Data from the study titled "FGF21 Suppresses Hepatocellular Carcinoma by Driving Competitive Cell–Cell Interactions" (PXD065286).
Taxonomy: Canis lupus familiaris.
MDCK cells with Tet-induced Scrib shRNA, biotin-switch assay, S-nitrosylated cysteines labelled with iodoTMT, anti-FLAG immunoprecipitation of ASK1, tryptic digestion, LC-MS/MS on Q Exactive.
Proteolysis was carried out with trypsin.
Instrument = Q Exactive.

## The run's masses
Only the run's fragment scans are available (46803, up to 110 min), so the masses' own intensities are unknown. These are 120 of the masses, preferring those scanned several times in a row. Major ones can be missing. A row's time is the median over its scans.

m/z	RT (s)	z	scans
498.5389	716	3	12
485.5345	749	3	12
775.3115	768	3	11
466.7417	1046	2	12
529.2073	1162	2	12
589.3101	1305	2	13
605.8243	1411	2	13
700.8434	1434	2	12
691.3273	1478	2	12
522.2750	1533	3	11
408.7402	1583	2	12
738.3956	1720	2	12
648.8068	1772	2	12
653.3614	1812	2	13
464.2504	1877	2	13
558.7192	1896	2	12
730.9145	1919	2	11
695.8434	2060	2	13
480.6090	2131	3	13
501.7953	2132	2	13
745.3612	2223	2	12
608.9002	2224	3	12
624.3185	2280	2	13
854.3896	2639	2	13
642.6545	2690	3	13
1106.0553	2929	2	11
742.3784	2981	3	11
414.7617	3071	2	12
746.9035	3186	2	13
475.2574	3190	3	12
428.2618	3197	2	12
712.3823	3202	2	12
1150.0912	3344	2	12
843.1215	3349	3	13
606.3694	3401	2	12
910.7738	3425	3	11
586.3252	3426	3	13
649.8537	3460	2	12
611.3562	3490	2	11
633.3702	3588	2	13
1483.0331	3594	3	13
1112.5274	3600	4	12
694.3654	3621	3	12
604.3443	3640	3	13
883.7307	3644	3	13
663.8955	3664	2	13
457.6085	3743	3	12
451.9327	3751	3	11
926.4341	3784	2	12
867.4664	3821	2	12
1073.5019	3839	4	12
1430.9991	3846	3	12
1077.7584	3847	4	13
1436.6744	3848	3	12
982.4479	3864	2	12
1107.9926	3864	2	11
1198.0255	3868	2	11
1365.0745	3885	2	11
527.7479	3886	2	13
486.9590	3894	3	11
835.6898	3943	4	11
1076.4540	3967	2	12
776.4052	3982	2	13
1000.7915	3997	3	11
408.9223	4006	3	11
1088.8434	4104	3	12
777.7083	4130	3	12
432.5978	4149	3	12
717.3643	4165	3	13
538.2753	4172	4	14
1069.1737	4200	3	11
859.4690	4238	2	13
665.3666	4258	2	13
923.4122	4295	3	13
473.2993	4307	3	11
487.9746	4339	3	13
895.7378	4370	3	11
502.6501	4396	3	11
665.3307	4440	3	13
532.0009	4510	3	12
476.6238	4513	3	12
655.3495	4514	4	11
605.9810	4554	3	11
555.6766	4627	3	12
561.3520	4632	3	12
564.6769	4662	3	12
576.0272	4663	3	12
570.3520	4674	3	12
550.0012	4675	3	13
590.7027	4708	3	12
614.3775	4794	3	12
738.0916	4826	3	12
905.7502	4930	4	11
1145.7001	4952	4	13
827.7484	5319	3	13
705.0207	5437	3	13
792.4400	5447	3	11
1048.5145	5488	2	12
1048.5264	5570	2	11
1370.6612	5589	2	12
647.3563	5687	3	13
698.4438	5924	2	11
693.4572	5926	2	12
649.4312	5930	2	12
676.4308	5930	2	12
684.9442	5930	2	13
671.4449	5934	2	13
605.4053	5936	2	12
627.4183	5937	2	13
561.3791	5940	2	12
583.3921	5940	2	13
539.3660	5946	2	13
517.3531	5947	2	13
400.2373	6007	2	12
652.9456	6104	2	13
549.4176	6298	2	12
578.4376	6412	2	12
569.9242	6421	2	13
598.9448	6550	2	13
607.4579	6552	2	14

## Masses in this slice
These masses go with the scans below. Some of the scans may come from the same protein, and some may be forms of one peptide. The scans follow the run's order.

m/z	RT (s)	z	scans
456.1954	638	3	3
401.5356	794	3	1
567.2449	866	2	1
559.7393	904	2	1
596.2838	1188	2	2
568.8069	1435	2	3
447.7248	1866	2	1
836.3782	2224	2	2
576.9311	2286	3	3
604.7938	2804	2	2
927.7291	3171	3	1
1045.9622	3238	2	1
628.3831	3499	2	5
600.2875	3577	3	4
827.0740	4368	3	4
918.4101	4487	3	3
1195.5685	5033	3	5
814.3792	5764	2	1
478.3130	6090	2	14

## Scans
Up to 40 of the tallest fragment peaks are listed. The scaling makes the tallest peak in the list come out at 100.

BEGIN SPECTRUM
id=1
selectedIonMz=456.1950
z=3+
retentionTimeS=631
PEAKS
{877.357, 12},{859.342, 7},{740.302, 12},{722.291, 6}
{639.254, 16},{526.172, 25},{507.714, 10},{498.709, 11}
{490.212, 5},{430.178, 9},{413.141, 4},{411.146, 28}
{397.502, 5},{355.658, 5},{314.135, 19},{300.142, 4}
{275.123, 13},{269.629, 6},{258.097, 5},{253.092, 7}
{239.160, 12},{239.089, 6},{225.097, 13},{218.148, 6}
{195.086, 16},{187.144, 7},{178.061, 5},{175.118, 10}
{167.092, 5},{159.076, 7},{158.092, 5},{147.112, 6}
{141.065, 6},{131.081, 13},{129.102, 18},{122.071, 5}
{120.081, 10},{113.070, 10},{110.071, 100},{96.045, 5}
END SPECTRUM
Likeliest peptide: GTGHHHTLDSC[+45.9877]R
Match probability: 90%
From: Desmocollin 1 (DSC2, A0A8C0LTT0)
Peak identities: 110.071 = Imm-H, 131.081 = a2, 141.065 = b2-H2O, 158.092 = y1-NH3, 159.076 = b2, 167.092 = int(GH-CO), 175.118 = y1, 195.086 = int(GH), 275.123 = int(HH), 355.658 = b7-H2O^2, 411.146 = y3, 430.178 = y7-H2O^2, 490.212 = b5, 498.709 = y8-H2O^2, 507.714 = y8^2, 526.172 = y4, 639.254 = y5, 722.291 = y6-H2O, 740.302 = y6, 859.342 = y7-H2O, 877.357 = y7

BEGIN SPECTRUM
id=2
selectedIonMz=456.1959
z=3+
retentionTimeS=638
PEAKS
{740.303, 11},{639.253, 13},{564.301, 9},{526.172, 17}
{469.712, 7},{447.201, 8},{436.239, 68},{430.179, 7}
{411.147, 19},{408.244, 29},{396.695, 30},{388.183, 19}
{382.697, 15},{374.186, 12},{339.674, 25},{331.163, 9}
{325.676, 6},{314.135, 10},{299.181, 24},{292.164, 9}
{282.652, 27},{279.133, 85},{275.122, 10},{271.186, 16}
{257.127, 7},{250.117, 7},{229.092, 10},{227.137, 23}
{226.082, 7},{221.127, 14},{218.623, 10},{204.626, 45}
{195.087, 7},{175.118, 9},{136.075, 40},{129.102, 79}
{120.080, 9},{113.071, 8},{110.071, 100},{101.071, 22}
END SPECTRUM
Same precursor as scan 1 and at about the same time. Shared peaks include scan 1's y1, y3, y4, y5 and y6.
Likeliest peptide: GTGHHHTLDSC[+45.9877]R
Match probability: 90%
From: Desmocollin 1 (DSC2, A0A8C0LTT0)
Peak identities: 110.071 = Imm-H, 175.118 = y1, 314.135 = b6^2, 411.147 = y3, 430.179 = y7-H2O^2, 469.712 = b9-H2O^2, 526.172 = y4, 639.253 = y5, 740.303 = y6

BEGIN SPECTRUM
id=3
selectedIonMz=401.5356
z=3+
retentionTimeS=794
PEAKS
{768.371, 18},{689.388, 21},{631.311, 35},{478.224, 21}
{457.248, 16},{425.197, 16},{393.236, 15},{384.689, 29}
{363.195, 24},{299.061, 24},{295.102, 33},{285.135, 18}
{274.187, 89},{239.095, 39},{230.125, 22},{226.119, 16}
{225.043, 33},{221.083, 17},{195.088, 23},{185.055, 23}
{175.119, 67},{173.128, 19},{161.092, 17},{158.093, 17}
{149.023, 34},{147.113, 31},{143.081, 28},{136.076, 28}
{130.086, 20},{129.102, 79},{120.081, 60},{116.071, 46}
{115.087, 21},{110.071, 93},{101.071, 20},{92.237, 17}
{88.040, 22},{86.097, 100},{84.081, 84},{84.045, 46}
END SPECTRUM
Likeliest peptide: STVFHQNDVR
Match probability: 90%
From: Transmembrane protein 70 (TMEM70, A0A8P0NAL7)
Peak identities: 84.045 = Imm-Q-NH3, 88.040 = Imm-D, 101.071 = Imm-Q, 110.071 = Imm-H, 120.081 = Imm-F, 158.093 = y1-NH3, 161.092 = a2, 175.119 = y1, 274.187 = y2, 384.689 = y6^2, 631.311 = y5, 768.371 = y6

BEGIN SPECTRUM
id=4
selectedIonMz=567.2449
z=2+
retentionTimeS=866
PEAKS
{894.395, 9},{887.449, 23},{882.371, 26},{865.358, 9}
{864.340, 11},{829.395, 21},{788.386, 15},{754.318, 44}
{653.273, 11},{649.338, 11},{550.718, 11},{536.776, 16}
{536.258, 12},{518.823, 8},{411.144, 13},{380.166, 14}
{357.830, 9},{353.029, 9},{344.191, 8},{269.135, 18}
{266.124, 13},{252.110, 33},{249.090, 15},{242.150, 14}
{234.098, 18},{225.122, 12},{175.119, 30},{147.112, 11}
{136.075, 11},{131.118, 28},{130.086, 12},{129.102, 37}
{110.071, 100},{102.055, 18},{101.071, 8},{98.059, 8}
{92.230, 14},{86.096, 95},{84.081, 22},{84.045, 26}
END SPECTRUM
Likeliest peptide: GGHQTLESC[+45.9877]R
Match probability: 90%
From: Desmocollin 1 (DSC2, A0A8C0LTT0)
Peak identities: 84.045 = Imm-E-H2O, 86.096 = Imm-L/I, 101.071 = Imm-Q, 102.055 = Imm-E, 110.071 = Imm-H, 175.119 = y1, 234.098 = b3-H2O, 252.110 = b3, 266.124 = int(HQ), 380.166 = b4, 411.144 = y3, 653.273 = y5, 754.318 = y6, 865.358 = y7-NH3, 882.371 = y7

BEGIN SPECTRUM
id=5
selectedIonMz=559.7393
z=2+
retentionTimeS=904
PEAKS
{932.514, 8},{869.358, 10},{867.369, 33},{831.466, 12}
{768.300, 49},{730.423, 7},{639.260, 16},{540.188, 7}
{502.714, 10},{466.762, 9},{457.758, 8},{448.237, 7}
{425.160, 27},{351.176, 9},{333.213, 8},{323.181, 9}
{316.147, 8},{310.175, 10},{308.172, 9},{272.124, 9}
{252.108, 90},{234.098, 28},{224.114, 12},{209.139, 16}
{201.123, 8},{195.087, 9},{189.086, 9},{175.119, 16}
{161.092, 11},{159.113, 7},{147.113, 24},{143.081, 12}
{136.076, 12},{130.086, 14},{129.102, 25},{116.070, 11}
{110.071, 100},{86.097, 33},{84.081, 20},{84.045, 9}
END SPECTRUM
Likeliest peptide: GGHVEVDTC[+45.9877]R
Match probability: 90%
From: Desmocollin 1 (DSC2, A0A8C0LTT0)
Peak identities: 84.045 = Imm-E-H2O, 110.071 = Imm-H, 175.119 = y1, 195.087 = int(GH), 224.114 = a3, 234.098 = b3-H2O, 252.108 = b3, 316.147 = int(VDT), 323.181 = a4, 351.176 = b4, 425.160 = y3, 502.714 = y8^2, 540.188 = y4, 639.260 = y5, 768.300 = y6, 867.369 = y7

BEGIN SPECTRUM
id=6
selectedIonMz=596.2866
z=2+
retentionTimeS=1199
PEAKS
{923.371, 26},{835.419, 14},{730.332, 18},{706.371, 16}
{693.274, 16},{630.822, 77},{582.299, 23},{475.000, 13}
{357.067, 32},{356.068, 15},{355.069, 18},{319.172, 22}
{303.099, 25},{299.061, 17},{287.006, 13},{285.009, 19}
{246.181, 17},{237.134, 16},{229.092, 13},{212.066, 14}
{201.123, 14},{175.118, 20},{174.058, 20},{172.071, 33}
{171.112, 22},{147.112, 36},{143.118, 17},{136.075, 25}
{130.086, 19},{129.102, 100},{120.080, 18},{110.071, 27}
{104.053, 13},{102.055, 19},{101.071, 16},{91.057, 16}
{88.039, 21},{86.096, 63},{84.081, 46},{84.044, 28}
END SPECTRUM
Likeliest peptide: NGGQESIEMVK
Match probability: 99%
From: Desmocollin 1 (DSC2, A0A8C0LTT0)
Peak identities: 84.044 = Imm-E-H2O, 84.081 = Imm-K-NH3, 86.096 = Imm-L/I, 101.071 = Imm-Q, 102.055 = Imm-E, 104.053 = Imm-M, 129.102 = y1-H2O, 130.086 = y1-NH3, 147.112 = y1, 172.071 = b2, 212.066 = b3-NH3, 229.092 = b3, 246.181 = y2, 706.371 = y6, 835.419 = y7

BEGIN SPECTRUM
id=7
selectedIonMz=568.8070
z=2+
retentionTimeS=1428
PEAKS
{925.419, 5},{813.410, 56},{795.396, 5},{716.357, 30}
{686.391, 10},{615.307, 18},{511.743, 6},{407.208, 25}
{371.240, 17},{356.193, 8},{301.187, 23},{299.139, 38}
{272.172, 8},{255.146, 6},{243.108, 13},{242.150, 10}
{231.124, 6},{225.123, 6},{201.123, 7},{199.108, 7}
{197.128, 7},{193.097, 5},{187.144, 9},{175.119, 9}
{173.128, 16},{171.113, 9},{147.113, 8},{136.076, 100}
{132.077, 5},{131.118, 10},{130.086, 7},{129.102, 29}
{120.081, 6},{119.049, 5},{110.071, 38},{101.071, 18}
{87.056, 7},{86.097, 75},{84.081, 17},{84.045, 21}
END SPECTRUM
Likeliest peptide: none found

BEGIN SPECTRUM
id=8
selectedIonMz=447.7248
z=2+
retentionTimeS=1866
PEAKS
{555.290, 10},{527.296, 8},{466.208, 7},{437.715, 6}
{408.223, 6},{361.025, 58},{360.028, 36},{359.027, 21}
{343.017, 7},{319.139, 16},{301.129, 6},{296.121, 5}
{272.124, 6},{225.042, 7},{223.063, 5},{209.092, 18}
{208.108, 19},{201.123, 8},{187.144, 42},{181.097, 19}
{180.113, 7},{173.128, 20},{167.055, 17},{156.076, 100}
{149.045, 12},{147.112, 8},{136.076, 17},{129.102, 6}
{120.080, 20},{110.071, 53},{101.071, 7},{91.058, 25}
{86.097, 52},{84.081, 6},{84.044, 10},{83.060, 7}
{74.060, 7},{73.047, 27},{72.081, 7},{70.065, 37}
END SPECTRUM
Likeliest peptide: TLAEAC[+45.9877]IK
Match probability: 60%
From: Desmocollin 1 (DSC2, A0A8C0LTT0), if the peptide is right
Peak identities: 74.060 = a1, 84.044 = Imm-E-H2O, 84.081 = Imm-K-NH3, 86.097 = Imm-L/I, 129.102 = y1-H2O, 147.112 = y1, 187.144 = a2

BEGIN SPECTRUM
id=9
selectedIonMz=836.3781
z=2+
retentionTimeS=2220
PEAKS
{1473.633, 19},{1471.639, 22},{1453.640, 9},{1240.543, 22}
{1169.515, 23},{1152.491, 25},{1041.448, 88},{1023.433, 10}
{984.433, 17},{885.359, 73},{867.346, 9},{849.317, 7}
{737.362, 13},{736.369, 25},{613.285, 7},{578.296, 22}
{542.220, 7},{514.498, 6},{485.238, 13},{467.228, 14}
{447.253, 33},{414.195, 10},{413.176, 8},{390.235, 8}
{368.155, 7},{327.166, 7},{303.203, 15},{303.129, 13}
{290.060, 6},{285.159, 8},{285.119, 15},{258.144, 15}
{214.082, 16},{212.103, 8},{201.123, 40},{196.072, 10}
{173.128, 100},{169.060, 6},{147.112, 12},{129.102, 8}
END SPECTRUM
Likeliest peptide: TVGSSAQGVC[+45.9877]GTMGSGVK
Match probability: 90%
From: Desmocollin 1 (DSC2, A0A8C0LTT0)
Peak identities: 129.102 = y1-H2O, 147.112 = y1, 173.128 = a2, 201.123 = b2, 258.144 = b3, 303.129 = int(GSSA), 303.203 = y3, 327.166 = b4-H2O, 390.235 = y4, 414.195 = b5-H2O, 447.253 = y5, 485.238 = b6-H2O, 578.296 = y6, 613.285 = b7-H2O, 736.369 = y8, 867.346 = y9-H2O, 885.359 = y9, 984.433 = y10, 1023.433 = y11-H2O, 1041.448 = y11, 1152.491 = y12-NH3, 1169.515 = y12, 1240.543 = y13, 1453.640 = y16-H2O, 1471.639 = y16

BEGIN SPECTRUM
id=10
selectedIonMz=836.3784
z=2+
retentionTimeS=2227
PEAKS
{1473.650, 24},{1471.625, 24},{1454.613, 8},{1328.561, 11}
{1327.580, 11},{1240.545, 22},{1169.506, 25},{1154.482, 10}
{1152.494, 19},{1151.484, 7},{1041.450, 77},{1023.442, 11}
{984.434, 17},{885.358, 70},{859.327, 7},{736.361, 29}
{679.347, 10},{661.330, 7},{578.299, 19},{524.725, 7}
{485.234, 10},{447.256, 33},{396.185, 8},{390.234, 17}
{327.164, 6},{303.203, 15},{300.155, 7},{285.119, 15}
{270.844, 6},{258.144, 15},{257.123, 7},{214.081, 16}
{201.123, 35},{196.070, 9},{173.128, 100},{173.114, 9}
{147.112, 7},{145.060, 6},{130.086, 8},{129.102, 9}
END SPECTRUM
The same precursor as scan 9 and at about the same time. Shared peaks include scan 9's y6, y8, y9, y10, y11, y12, y13 and y16.
Likeliest peptide: TVGSSAQGVC[+45.9877]GTMGSGVK
Match probability: 90%
From: Desmocollin 1 (DSC2, A0A8C0LTT0)
Peak identities: 129.102 = y1-H2O, 130.086 = y1-NH3, 145.060 = int(GS), 147.112 = y1, 173.128 = a2, 201.123 = b2, 257.123 = int(AQG), 258.144 = b3, 303.203 = y3, 327.164 = b4-H2O, 390.234 = y4, 447.256 = y5, 485.234 = b6-H2O, 578.299 = y6, 661.330 = y7-H2O, 679.347 = y7, 736.361 = y8, 885.358 = y9, 984.434 = y10, 1023.442 = y11-H2O, 1041.450 = y11, 1151.484 = y12-H2O, 1152.494 = y12-NH3, 1169.506 = y12, 1240.545 = y13, 1327.580 = y14, 1454.613 = y16-NH3, 1471.625 = y16

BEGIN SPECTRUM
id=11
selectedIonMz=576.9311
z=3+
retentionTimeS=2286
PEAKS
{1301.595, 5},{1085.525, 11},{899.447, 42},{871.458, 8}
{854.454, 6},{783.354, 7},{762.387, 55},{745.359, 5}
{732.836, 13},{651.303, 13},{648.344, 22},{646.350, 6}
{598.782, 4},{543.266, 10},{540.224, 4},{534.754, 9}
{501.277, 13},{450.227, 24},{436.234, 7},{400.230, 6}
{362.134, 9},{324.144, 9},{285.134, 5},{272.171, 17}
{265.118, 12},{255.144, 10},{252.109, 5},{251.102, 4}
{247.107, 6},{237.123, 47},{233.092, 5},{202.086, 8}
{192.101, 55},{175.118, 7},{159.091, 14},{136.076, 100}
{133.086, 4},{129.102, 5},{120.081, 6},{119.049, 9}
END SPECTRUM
Likeliest peptide: YTYSEWHNFTQPR
Match probability: 99%
From: Desmocollin 1 (DSC2, A0A8C0LTT0)
Peak identities: 120.081 = Imm-F, 136.076 = Imm-Y, 159.091 = Imm-W, 175.118 = y1, 233.092 = int(YS-H2O), 237.123 = a2, 247.107 = b2-H2O, 251.102 = int(YS), 252.109 = int(HN), 255.144 = y2-NH3, 265.118 = b2, 272.171 = y2, 324.144 = int(WH), 400.230 = y3, 450.227 = y7^2, 501.277 = y4, 534.754 = y8-NH3^2, 543.266 = y8^2, 598.782 = y9-H2O^2, 648.344 = y5, 651.303 = y10^2, 732.836 = y11^2, 745.359 = y6-NH3, 762.387 = y6, 783.354 = y12^2, 899.447 = y7, 1085.525 = y8, 1301.595 = y10

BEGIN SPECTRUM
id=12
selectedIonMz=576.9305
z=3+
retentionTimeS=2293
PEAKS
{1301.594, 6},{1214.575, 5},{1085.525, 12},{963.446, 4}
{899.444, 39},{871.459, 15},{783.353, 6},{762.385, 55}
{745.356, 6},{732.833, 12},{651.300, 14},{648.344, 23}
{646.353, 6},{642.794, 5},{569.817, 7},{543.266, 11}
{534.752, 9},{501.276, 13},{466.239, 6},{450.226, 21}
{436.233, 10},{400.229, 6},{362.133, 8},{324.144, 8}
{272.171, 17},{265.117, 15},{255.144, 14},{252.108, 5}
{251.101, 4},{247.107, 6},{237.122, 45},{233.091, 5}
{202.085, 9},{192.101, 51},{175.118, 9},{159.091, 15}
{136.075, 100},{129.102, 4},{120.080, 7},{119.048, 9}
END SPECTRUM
The same precursor as scan 11 and at about the same time. Recurring here: scan 11's y7, y7^2, y8, y8^2, y10, y10^2, y11^2 and y12^2.
Likeliest peptide: YTYSEWHNFTQPR
Match probability: 99%
From: Desmocollin 1 (DSC2, A0A8C0LTT0)
Peak identities: 120.080 = Imm-F, 136.075 = Imm-Y, 159.091 = Imm-W, 175.118 = y1, 233.091 = int(YS-H2O), 237.122 = a2, 247.107 = b2-H2O, 251.101 = int(YS), 252.108 = int(HN), 255.144 = y2-NH3, 265.117 = b2, 272.171 = y2, 324.144 = int(WH), 400.229 = y3, 450.226 = y7^2, 501.276 = y4, 534.752 = y8-NH3^2, 543.266 = y8^2, 642.794 = y10-NH3^2, 648.344 = y5, 651.300 = y10^2, 732.833 = y11^2, 745.356 = y6-NH3, 762.385 = y6, 783.353 = y12^2, 899.444 = y7, 1085.525 = y8, 1214.575 = y9, 1301.594 = y10

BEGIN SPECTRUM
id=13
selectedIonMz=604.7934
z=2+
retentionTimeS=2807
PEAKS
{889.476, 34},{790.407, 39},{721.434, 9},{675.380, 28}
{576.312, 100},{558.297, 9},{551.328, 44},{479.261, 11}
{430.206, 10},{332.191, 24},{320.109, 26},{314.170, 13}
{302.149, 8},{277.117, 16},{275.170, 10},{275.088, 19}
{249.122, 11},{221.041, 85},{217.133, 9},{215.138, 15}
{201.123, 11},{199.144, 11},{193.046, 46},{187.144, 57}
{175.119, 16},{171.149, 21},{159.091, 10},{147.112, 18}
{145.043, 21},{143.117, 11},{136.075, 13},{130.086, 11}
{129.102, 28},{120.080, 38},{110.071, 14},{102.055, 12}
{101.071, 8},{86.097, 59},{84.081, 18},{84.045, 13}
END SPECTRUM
Likeliest peptide: C[+45.9877]AVVDVPFGGAK
Match probability: 90%
From: Glutamate dehydrogenase 1, mitochondrial (GLUD1, A0A8C0S8K7)
Peak identities: 84.081 = Imm-K-NH3, 120.080 = Imm-F, 129.102 = y1-H2O, 130.086 = y1-NH3, 147.112 = y1, 171.149 = int(VV-CO), 193.046 = a2, 199.144 = int(VV), 201.123 = y2-NH3, 221.041 = b2, 275.170 = y3, 302.149 = int(PFG), 314.170 = int(VVD), 320.109 = b3, 332.191 = y4, 430.206 = int(PFGGA), 479.261 = y5, 576.312 = y6, 675.380 = y7, 790.407 = y8, 889.476 = y9

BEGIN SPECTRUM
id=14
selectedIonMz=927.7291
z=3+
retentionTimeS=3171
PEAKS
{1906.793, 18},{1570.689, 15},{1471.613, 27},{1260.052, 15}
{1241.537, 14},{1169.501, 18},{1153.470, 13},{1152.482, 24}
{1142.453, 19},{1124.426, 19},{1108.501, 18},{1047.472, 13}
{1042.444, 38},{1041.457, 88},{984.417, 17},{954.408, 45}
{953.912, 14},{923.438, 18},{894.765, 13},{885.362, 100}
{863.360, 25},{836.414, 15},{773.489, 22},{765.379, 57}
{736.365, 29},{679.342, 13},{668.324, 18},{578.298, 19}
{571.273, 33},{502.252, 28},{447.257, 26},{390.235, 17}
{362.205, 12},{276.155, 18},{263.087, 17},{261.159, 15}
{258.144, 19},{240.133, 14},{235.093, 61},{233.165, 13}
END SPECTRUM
Likeliest peptide: IC[+45.9877]STDGFTTHTVGSSAQGVC[+45.9877]GTMGSGVK at M+1
Match probability: 80%
Next best: IC[+45.9877]STDGFTTHTVGSSAQ[+0.9840]GVC[+45.9877]GTMGSGVK 10%
A deamidated peptide is hard to tell from a heavier isotope of the unmodified one.
From: Desmocollin 1 (DSC2, A0A8C0LTT0)
Peak identities (first sequence): 235.093 = a2, 240.133 = int(TVG-H2O), 258.144 = int(TVG), 263.087 = b2, 390.235 = y4, 447.257 = y5, 578.298 = y6, 679.342 = y7, 736.365 = y8, 885.362 = y9, 984.417 = y10, 1041.457 = y11, 1152.482 = y12-NH3, 1169.501 = y12, 1471.613 = y16, 1570.689 = y17

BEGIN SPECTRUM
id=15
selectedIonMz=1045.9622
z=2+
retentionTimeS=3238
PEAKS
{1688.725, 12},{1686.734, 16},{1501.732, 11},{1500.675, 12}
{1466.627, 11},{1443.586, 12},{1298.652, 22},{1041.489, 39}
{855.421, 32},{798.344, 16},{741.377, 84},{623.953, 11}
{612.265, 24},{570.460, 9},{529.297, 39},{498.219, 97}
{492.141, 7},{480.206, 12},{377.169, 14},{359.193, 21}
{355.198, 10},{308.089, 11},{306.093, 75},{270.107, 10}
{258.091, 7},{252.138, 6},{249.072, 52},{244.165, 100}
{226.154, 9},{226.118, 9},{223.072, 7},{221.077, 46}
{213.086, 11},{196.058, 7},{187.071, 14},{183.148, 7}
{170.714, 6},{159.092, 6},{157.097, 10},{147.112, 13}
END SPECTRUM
Likeliest peptide: C[+45.9877]VGVGESDGSIWNPDGIDPK
Match probability: 90%
From: Glutamate dehydrogenase 1, mitochondrial (GLUD1, A0A8C0S8K7)
Peak identities: 147.112 = y1, 157.097 = int(VG), 159.092 = Imm-W, 187.071 = int(GE), 213.086 = int(PD), 221.077 = a2, 226.154 = y2-H2O, 244.165 = y2, 249.072 = b2, 270.107 = int(PDG), 306.093 = b3, 359.193 = y3, 498.219 = int(PDGID), 529.297 = y5, 741.377 = y7, 855.421 = y8, 1041.489 = y9, 1298.652 = y12, 1500.675 = y14, 1686.734 = y16

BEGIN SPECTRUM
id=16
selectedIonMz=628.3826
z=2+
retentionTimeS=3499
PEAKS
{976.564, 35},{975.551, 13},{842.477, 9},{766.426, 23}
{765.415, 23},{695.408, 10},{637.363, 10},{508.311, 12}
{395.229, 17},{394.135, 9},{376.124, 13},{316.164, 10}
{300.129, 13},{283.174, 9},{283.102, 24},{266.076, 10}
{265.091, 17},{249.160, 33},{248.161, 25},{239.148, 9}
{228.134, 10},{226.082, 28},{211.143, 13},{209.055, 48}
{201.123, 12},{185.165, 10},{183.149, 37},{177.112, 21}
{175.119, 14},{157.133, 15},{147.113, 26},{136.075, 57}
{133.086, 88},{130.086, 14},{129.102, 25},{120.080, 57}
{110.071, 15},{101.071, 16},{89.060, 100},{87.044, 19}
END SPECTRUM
Likeliest peptide: unassigned

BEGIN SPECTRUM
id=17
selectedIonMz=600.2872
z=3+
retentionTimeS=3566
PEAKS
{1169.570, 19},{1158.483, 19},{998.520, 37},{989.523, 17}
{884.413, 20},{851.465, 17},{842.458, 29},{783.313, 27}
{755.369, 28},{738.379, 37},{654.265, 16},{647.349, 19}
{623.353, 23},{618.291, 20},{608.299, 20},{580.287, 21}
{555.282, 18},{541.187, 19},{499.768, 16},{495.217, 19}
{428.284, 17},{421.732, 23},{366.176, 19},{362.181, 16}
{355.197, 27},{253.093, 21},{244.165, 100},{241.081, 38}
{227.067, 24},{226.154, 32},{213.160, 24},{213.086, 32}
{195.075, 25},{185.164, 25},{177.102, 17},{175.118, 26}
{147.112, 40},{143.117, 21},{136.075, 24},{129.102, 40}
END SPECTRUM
Likeliest peptide: QEEDGLEFLDHLEPK
Match probability: 90%
From: Desmocollin 1 (DSC2, A0A8C0LTT0)
Peak identities: 129.102 = y1-H2O, 147.112 = y1, 226.154 = y2-H2O, 241.081 = b2-NH3, 244.165 = y2, 253.093 = int(DH), 355.197 = y3-H2O, 366.176 = int(LDH), 495.217 = int(DHLE), 499.768 = y8^2, 541.187 = b5-H2O, 555.282 = y9-H2O^2, 623.353 = y5, 654.265 = b6-H2O, 738.379 = y6, 783.313 = b7-H2O, 851.465 = y7, 998.520 = y8, 1158.483 = b10-H2O

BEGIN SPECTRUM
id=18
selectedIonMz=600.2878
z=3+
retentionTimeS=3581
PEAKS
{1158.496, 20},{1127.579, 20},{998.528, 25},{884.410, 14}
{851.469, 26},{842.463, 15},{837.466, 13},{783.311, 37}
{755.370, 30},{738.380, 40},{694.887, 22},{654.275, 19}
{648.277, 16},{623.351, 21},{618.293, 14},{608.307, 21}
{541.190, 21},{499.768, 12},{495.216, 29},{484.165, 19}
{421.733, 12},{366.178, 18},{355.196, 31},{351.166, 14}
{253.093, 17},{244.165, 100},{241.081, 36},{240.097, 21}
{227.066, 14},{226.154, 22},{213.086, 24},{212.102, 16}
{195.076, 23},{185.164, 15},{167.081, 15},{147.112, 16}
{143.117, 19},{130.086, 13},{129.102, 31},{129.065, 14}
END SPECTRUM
Same precursor as scan 17 and at about the same time. The peaks in common include that scan's y1, y2, y5, y6, y7, y8 and y8^2.
Likeliest peptide: QEEDGLEFLDHLEPK
Match probability: 99%
From: Desmocollin 1 (DSC2, A0A8C0LTT0)
Peak identities: 129.102 = y1-H2O, 130.086 = y1-NH3, 147.112 = y1, 226.154 = y2-H2O, 240.097 = b2-H2O, 241.081 = b2-NH3, 244.165 = y2, 253.093 = int(DH), 355.196 = y3-H2O, 366.178 = int(LDH), 484.165 = b4-H2O, 495.216 = int(DHLE), 499.768 = y8^2, 541.190 = b5-H2O, 623.351 = y5, 648.277 = b11-H2O^2, 654.275 = b6-H2O, 738.380 = y6, 783.311 = b7-H2O, 851.469 = y7, 998.528 = y8, 1127.579 = y9, 1158.496 = b10-H2O

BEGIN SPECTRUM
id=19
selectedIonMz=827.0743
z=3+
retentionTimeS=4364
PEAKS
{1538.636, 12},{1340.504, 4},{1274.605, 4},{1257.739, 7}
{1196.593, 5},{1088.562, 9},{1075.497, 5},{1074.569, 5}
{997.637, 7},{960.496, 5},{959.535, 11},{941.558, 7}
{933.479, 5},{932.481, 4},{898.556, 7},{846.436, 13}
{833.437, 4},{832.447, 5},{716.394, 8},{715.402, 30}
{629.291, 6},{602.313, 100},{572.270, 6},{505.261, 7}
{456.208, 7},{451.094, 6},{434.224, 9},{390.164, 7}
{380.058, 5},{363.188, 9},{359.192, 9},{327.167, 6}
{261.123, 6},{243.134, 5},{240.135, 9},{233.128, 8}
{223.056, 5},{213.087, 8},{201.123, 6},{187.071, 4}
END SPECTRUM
Likeliest peptide: AKPYEGSILEADC[+45.9877]DILIPAASEK
Match probability: 90%
From: Glutamate dehydrogenase 1, mitochondrial (GLUD1, A0A8C0S8K7)
Peak identities: 187.071 = int(EG), 201.123 = int(SI), 233.128 = int(PY-CO), 240.135 = int(PAA), 243.134 = int(LE), 261.123 = int(PY), 327.167 = int(PAAS), 363.188 = y3, 380.058 = int(DC[+45.9877]D), 390.164 = int(PYE), 434.224 = y4, 451.094 = int(ADC[+45.9877]D), 456.208 = int(PAASE), 505.261 = y5, 572.270 = b5-NH3, 602.313 = y6, 629.291 = b6-NH3, 715.402 = y7, 846.436 = b8, 941.558 = y9, 1088.562 = b10, 1274.605 = b12, 1538.636 = b14

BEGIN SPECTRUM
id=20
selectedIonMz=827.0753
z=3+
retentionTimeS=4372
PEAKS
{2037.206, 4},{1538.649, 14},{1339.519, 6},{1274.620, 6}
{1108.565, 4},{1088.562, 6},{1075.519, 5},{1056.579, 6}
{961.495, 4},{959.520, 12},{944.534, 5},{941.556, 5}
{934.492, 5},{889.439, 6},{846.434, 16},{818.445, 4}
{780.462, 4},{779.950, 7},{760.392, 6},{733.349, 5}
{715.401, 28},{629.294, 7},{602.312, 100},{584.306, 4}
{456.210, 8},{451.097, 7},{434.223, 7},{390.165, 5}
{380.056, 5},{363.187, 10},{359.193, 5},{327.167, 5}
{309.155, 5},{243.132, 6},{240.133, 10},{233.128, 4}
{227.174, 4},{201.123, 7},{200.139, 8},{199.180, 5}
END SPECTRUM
The same precursor as scan 19 and at about the same time. The peaks in common include that scan's b10, b12, b14, y3, y4, y6, y7 and y9.
Likeliest peptide: AKPYEGSILEADC[+45.9877]DILIPAASEK
Match probability: 90%
From: Glutamate dehydrogenase 1, mitochondrial (GLUD1, A0A8C0S8K7)
Peak identities: 199.180 = int(IL-CO), 200.139 = b2, 201.123 = int(SI), 227.174 = int(IL), 240.133 = int(PAA), 243.132 = int(LE), 327.167 = int(PAAS), 363.187 = y3, 380.056 = int(DC[+45.9877]D), 390.165 = int(PYE), 434.223 = y4, 451.097 = int(ADC[+45.9877]D), 456.210 = int(PAASE), 584.306 = y6-H2O, 602.312 = y6, 629.294 = b6-NH3, 715.401 = y7, 733.349 = b7, 818.445 = a8, 846.434 = b8, 941.556 = y9, 959.520 = b9, 1056.579 = y10, 1088.562 = b10, 1274.620 = b12, 1538.649 = b14

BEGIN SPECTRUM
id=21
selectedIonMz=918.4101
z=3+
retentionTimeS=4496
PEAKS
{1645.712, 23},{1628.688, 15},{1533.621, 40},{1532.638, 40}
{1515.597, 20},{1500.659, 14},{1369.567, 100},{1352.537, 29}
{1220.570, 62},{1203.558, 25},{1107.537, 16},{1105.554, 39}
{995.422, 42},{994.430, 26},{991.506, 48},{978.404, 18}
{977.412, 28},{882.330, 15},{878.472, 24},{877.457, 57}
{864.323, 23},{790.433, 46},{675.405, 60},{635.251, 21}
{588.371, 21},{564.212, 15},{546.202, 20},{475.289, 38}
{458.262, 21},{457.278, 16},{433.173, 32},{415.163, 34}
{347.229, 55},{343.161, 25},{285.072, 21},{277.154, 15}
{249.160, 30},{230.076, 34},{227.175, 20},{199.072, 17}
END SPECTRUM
Likeliest peptide: none found

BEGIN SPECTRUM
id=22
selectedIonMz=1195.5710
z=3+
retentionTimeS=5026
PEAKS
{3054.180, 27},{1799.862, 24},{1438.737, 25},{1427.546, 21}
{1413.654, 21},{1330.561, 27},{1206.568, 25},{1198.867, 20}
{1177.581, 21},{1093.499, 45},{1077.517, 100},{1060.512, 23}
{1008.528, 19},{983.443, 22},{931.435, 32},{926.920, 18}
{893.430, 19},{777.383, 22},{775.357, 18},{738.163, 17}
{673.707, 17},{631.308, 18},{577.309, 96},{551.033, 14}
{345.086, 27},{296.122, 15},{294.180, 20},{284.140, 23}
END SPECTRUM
Likeliest peptide: no confident match

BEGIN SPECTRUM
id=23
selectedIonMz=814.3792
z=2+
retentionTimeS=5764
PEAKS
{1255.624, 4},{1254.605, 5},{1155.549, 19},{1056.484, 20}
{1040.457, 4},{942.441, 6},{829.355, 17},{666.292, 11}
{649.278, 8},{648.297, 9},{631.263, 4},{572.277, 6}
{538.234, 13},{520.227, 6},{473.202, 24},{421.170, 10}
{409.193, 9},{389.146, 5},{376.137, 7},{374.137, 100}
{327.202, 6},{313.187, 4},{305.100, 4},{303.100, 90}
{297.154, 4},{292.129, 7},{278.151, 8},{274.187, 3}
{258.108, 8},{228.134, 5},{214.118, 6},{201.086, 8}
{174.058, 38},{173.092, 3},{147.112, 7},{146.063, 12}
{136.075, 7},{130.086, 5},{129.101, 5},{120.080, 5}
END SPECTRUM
Likeliest peptide: [Acetyl]-MEAVVNLYQEMMK
Match probability: 99%
From: Elongation of very long chain fatty acids protein (ELOVL1, A0A8C0MYJ5)
Peak identities: 129.101 = y1-H2O, 130.086 = y1-NH3, 136.075 = Imm-Y, 146.063 = a1, 147.112 = y1, 173.092 = int(EA-CO), 174.058 = b1, 201.086 = int(EA), 214.118 = int(VN), 228.134 = int(NL), 258.108 = int(QE), 278.151 = y2, 292.129 = int(YQ), 303.100 = b2, 313.187 = int(VVN), 327.202 = int(VNL), 374.137 = b3, 389.146 = int(QEM), 409.193 = y3, 421.170 = int(YQE), 473.202 = b4, 520.227 = y4-H2O, 538.234 = y4, 572.277 = b5, 666.292 = y5, 829.355 = y6, 942.441 = y7, 1056.484 = y8, 1155.549 = y9, 1254.605 = y10

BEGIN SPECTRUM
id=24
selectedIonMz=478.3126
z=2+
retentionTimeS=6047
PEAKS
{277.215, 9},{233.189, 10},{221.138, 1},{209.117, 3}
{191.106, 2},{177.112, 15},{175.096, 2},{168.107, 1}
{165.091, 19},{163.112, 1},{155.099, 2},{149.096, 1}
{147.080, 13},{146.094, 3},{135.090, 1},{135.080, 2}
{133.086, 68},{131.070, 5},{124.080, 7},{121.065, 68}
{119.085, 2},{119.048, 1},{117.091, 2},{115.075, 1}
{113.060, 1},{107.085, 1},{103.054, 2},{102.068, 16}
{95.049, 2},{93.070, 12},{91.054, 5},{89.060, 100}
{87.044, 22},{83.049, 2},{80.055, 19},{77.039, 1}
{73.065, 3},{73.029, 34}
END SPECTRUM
Likeliest peptide: no reliable match

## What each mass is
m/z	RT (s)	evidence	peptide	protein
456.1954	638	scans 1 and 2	GTGHHHTLDSC[+45.9877]R	DSC2
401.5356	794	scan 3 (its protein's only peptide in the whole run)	STVFHQNDVR	TMEM70 (rests on one peptide)
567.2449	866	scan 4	GGHQTLESC[+45.9877]R	DSC2
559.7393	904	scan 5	GGHVEVDTC[+45.9877]R	DSC2
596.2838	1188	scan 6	NGGQESIEMVK	DSC2
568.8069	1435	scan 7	unassigned	-
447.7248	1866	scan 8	TLAEAC[+45.9877]IK (uncertain)	DSC2, if the peptide is right
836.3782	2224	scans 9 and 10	TVGSSAQGVC[+45.9877]GTMGSGVK	DSC2
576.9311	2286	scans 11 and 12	YTYSEWHNFTQPR	DSC2
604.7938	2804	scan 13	C[+45.9877]AVVDVPFGGAK	GLUD1
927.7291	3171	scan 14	IC[+45.9877]STDGFTTHTVGSSAQGVC[+45.9877]GTMGSGVK at M+1 (uncertain)	DSC2
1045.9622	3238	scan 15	C[+45.9877]VGVGESDGSIWNPDGIDPK	GLUD1
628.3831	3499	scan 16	unassigned	-
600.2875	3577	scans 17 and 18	QEEDGLEFLDHLEPK	DSC2
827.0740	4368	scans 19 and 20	AKPYEGSILEADC[+45.9877]DILIPAASEK	GLUD1
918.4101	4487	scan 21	unassigned	-
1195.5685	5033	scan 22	unassigned	-
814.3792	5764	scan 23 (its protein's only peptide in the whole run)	[Acetyl]-MEAVVNLYQEMMK	ELOVL1 (rests on one peptide)
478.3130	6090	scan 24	unassigned	-

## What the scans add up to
- Scans 1, 2, 4, 5, 6, 9, 10, 11, 12, 14, 17 and 18: 8 peptides of Desmocollin 1 (DSC2, A0A8C0LTT0). These scans cover residues 751-834 and 877-891 of its 902 residues. Scan 8 may belong here too.
- Scans 13, 15, 19 and 20: 3 peptides of Glutamate dehydrogenase 1, mitochondrial (GLUD1, A0A8C0S8K7). These scans cover residues 170-181, 325-344 and 362-384 of its 556 residues.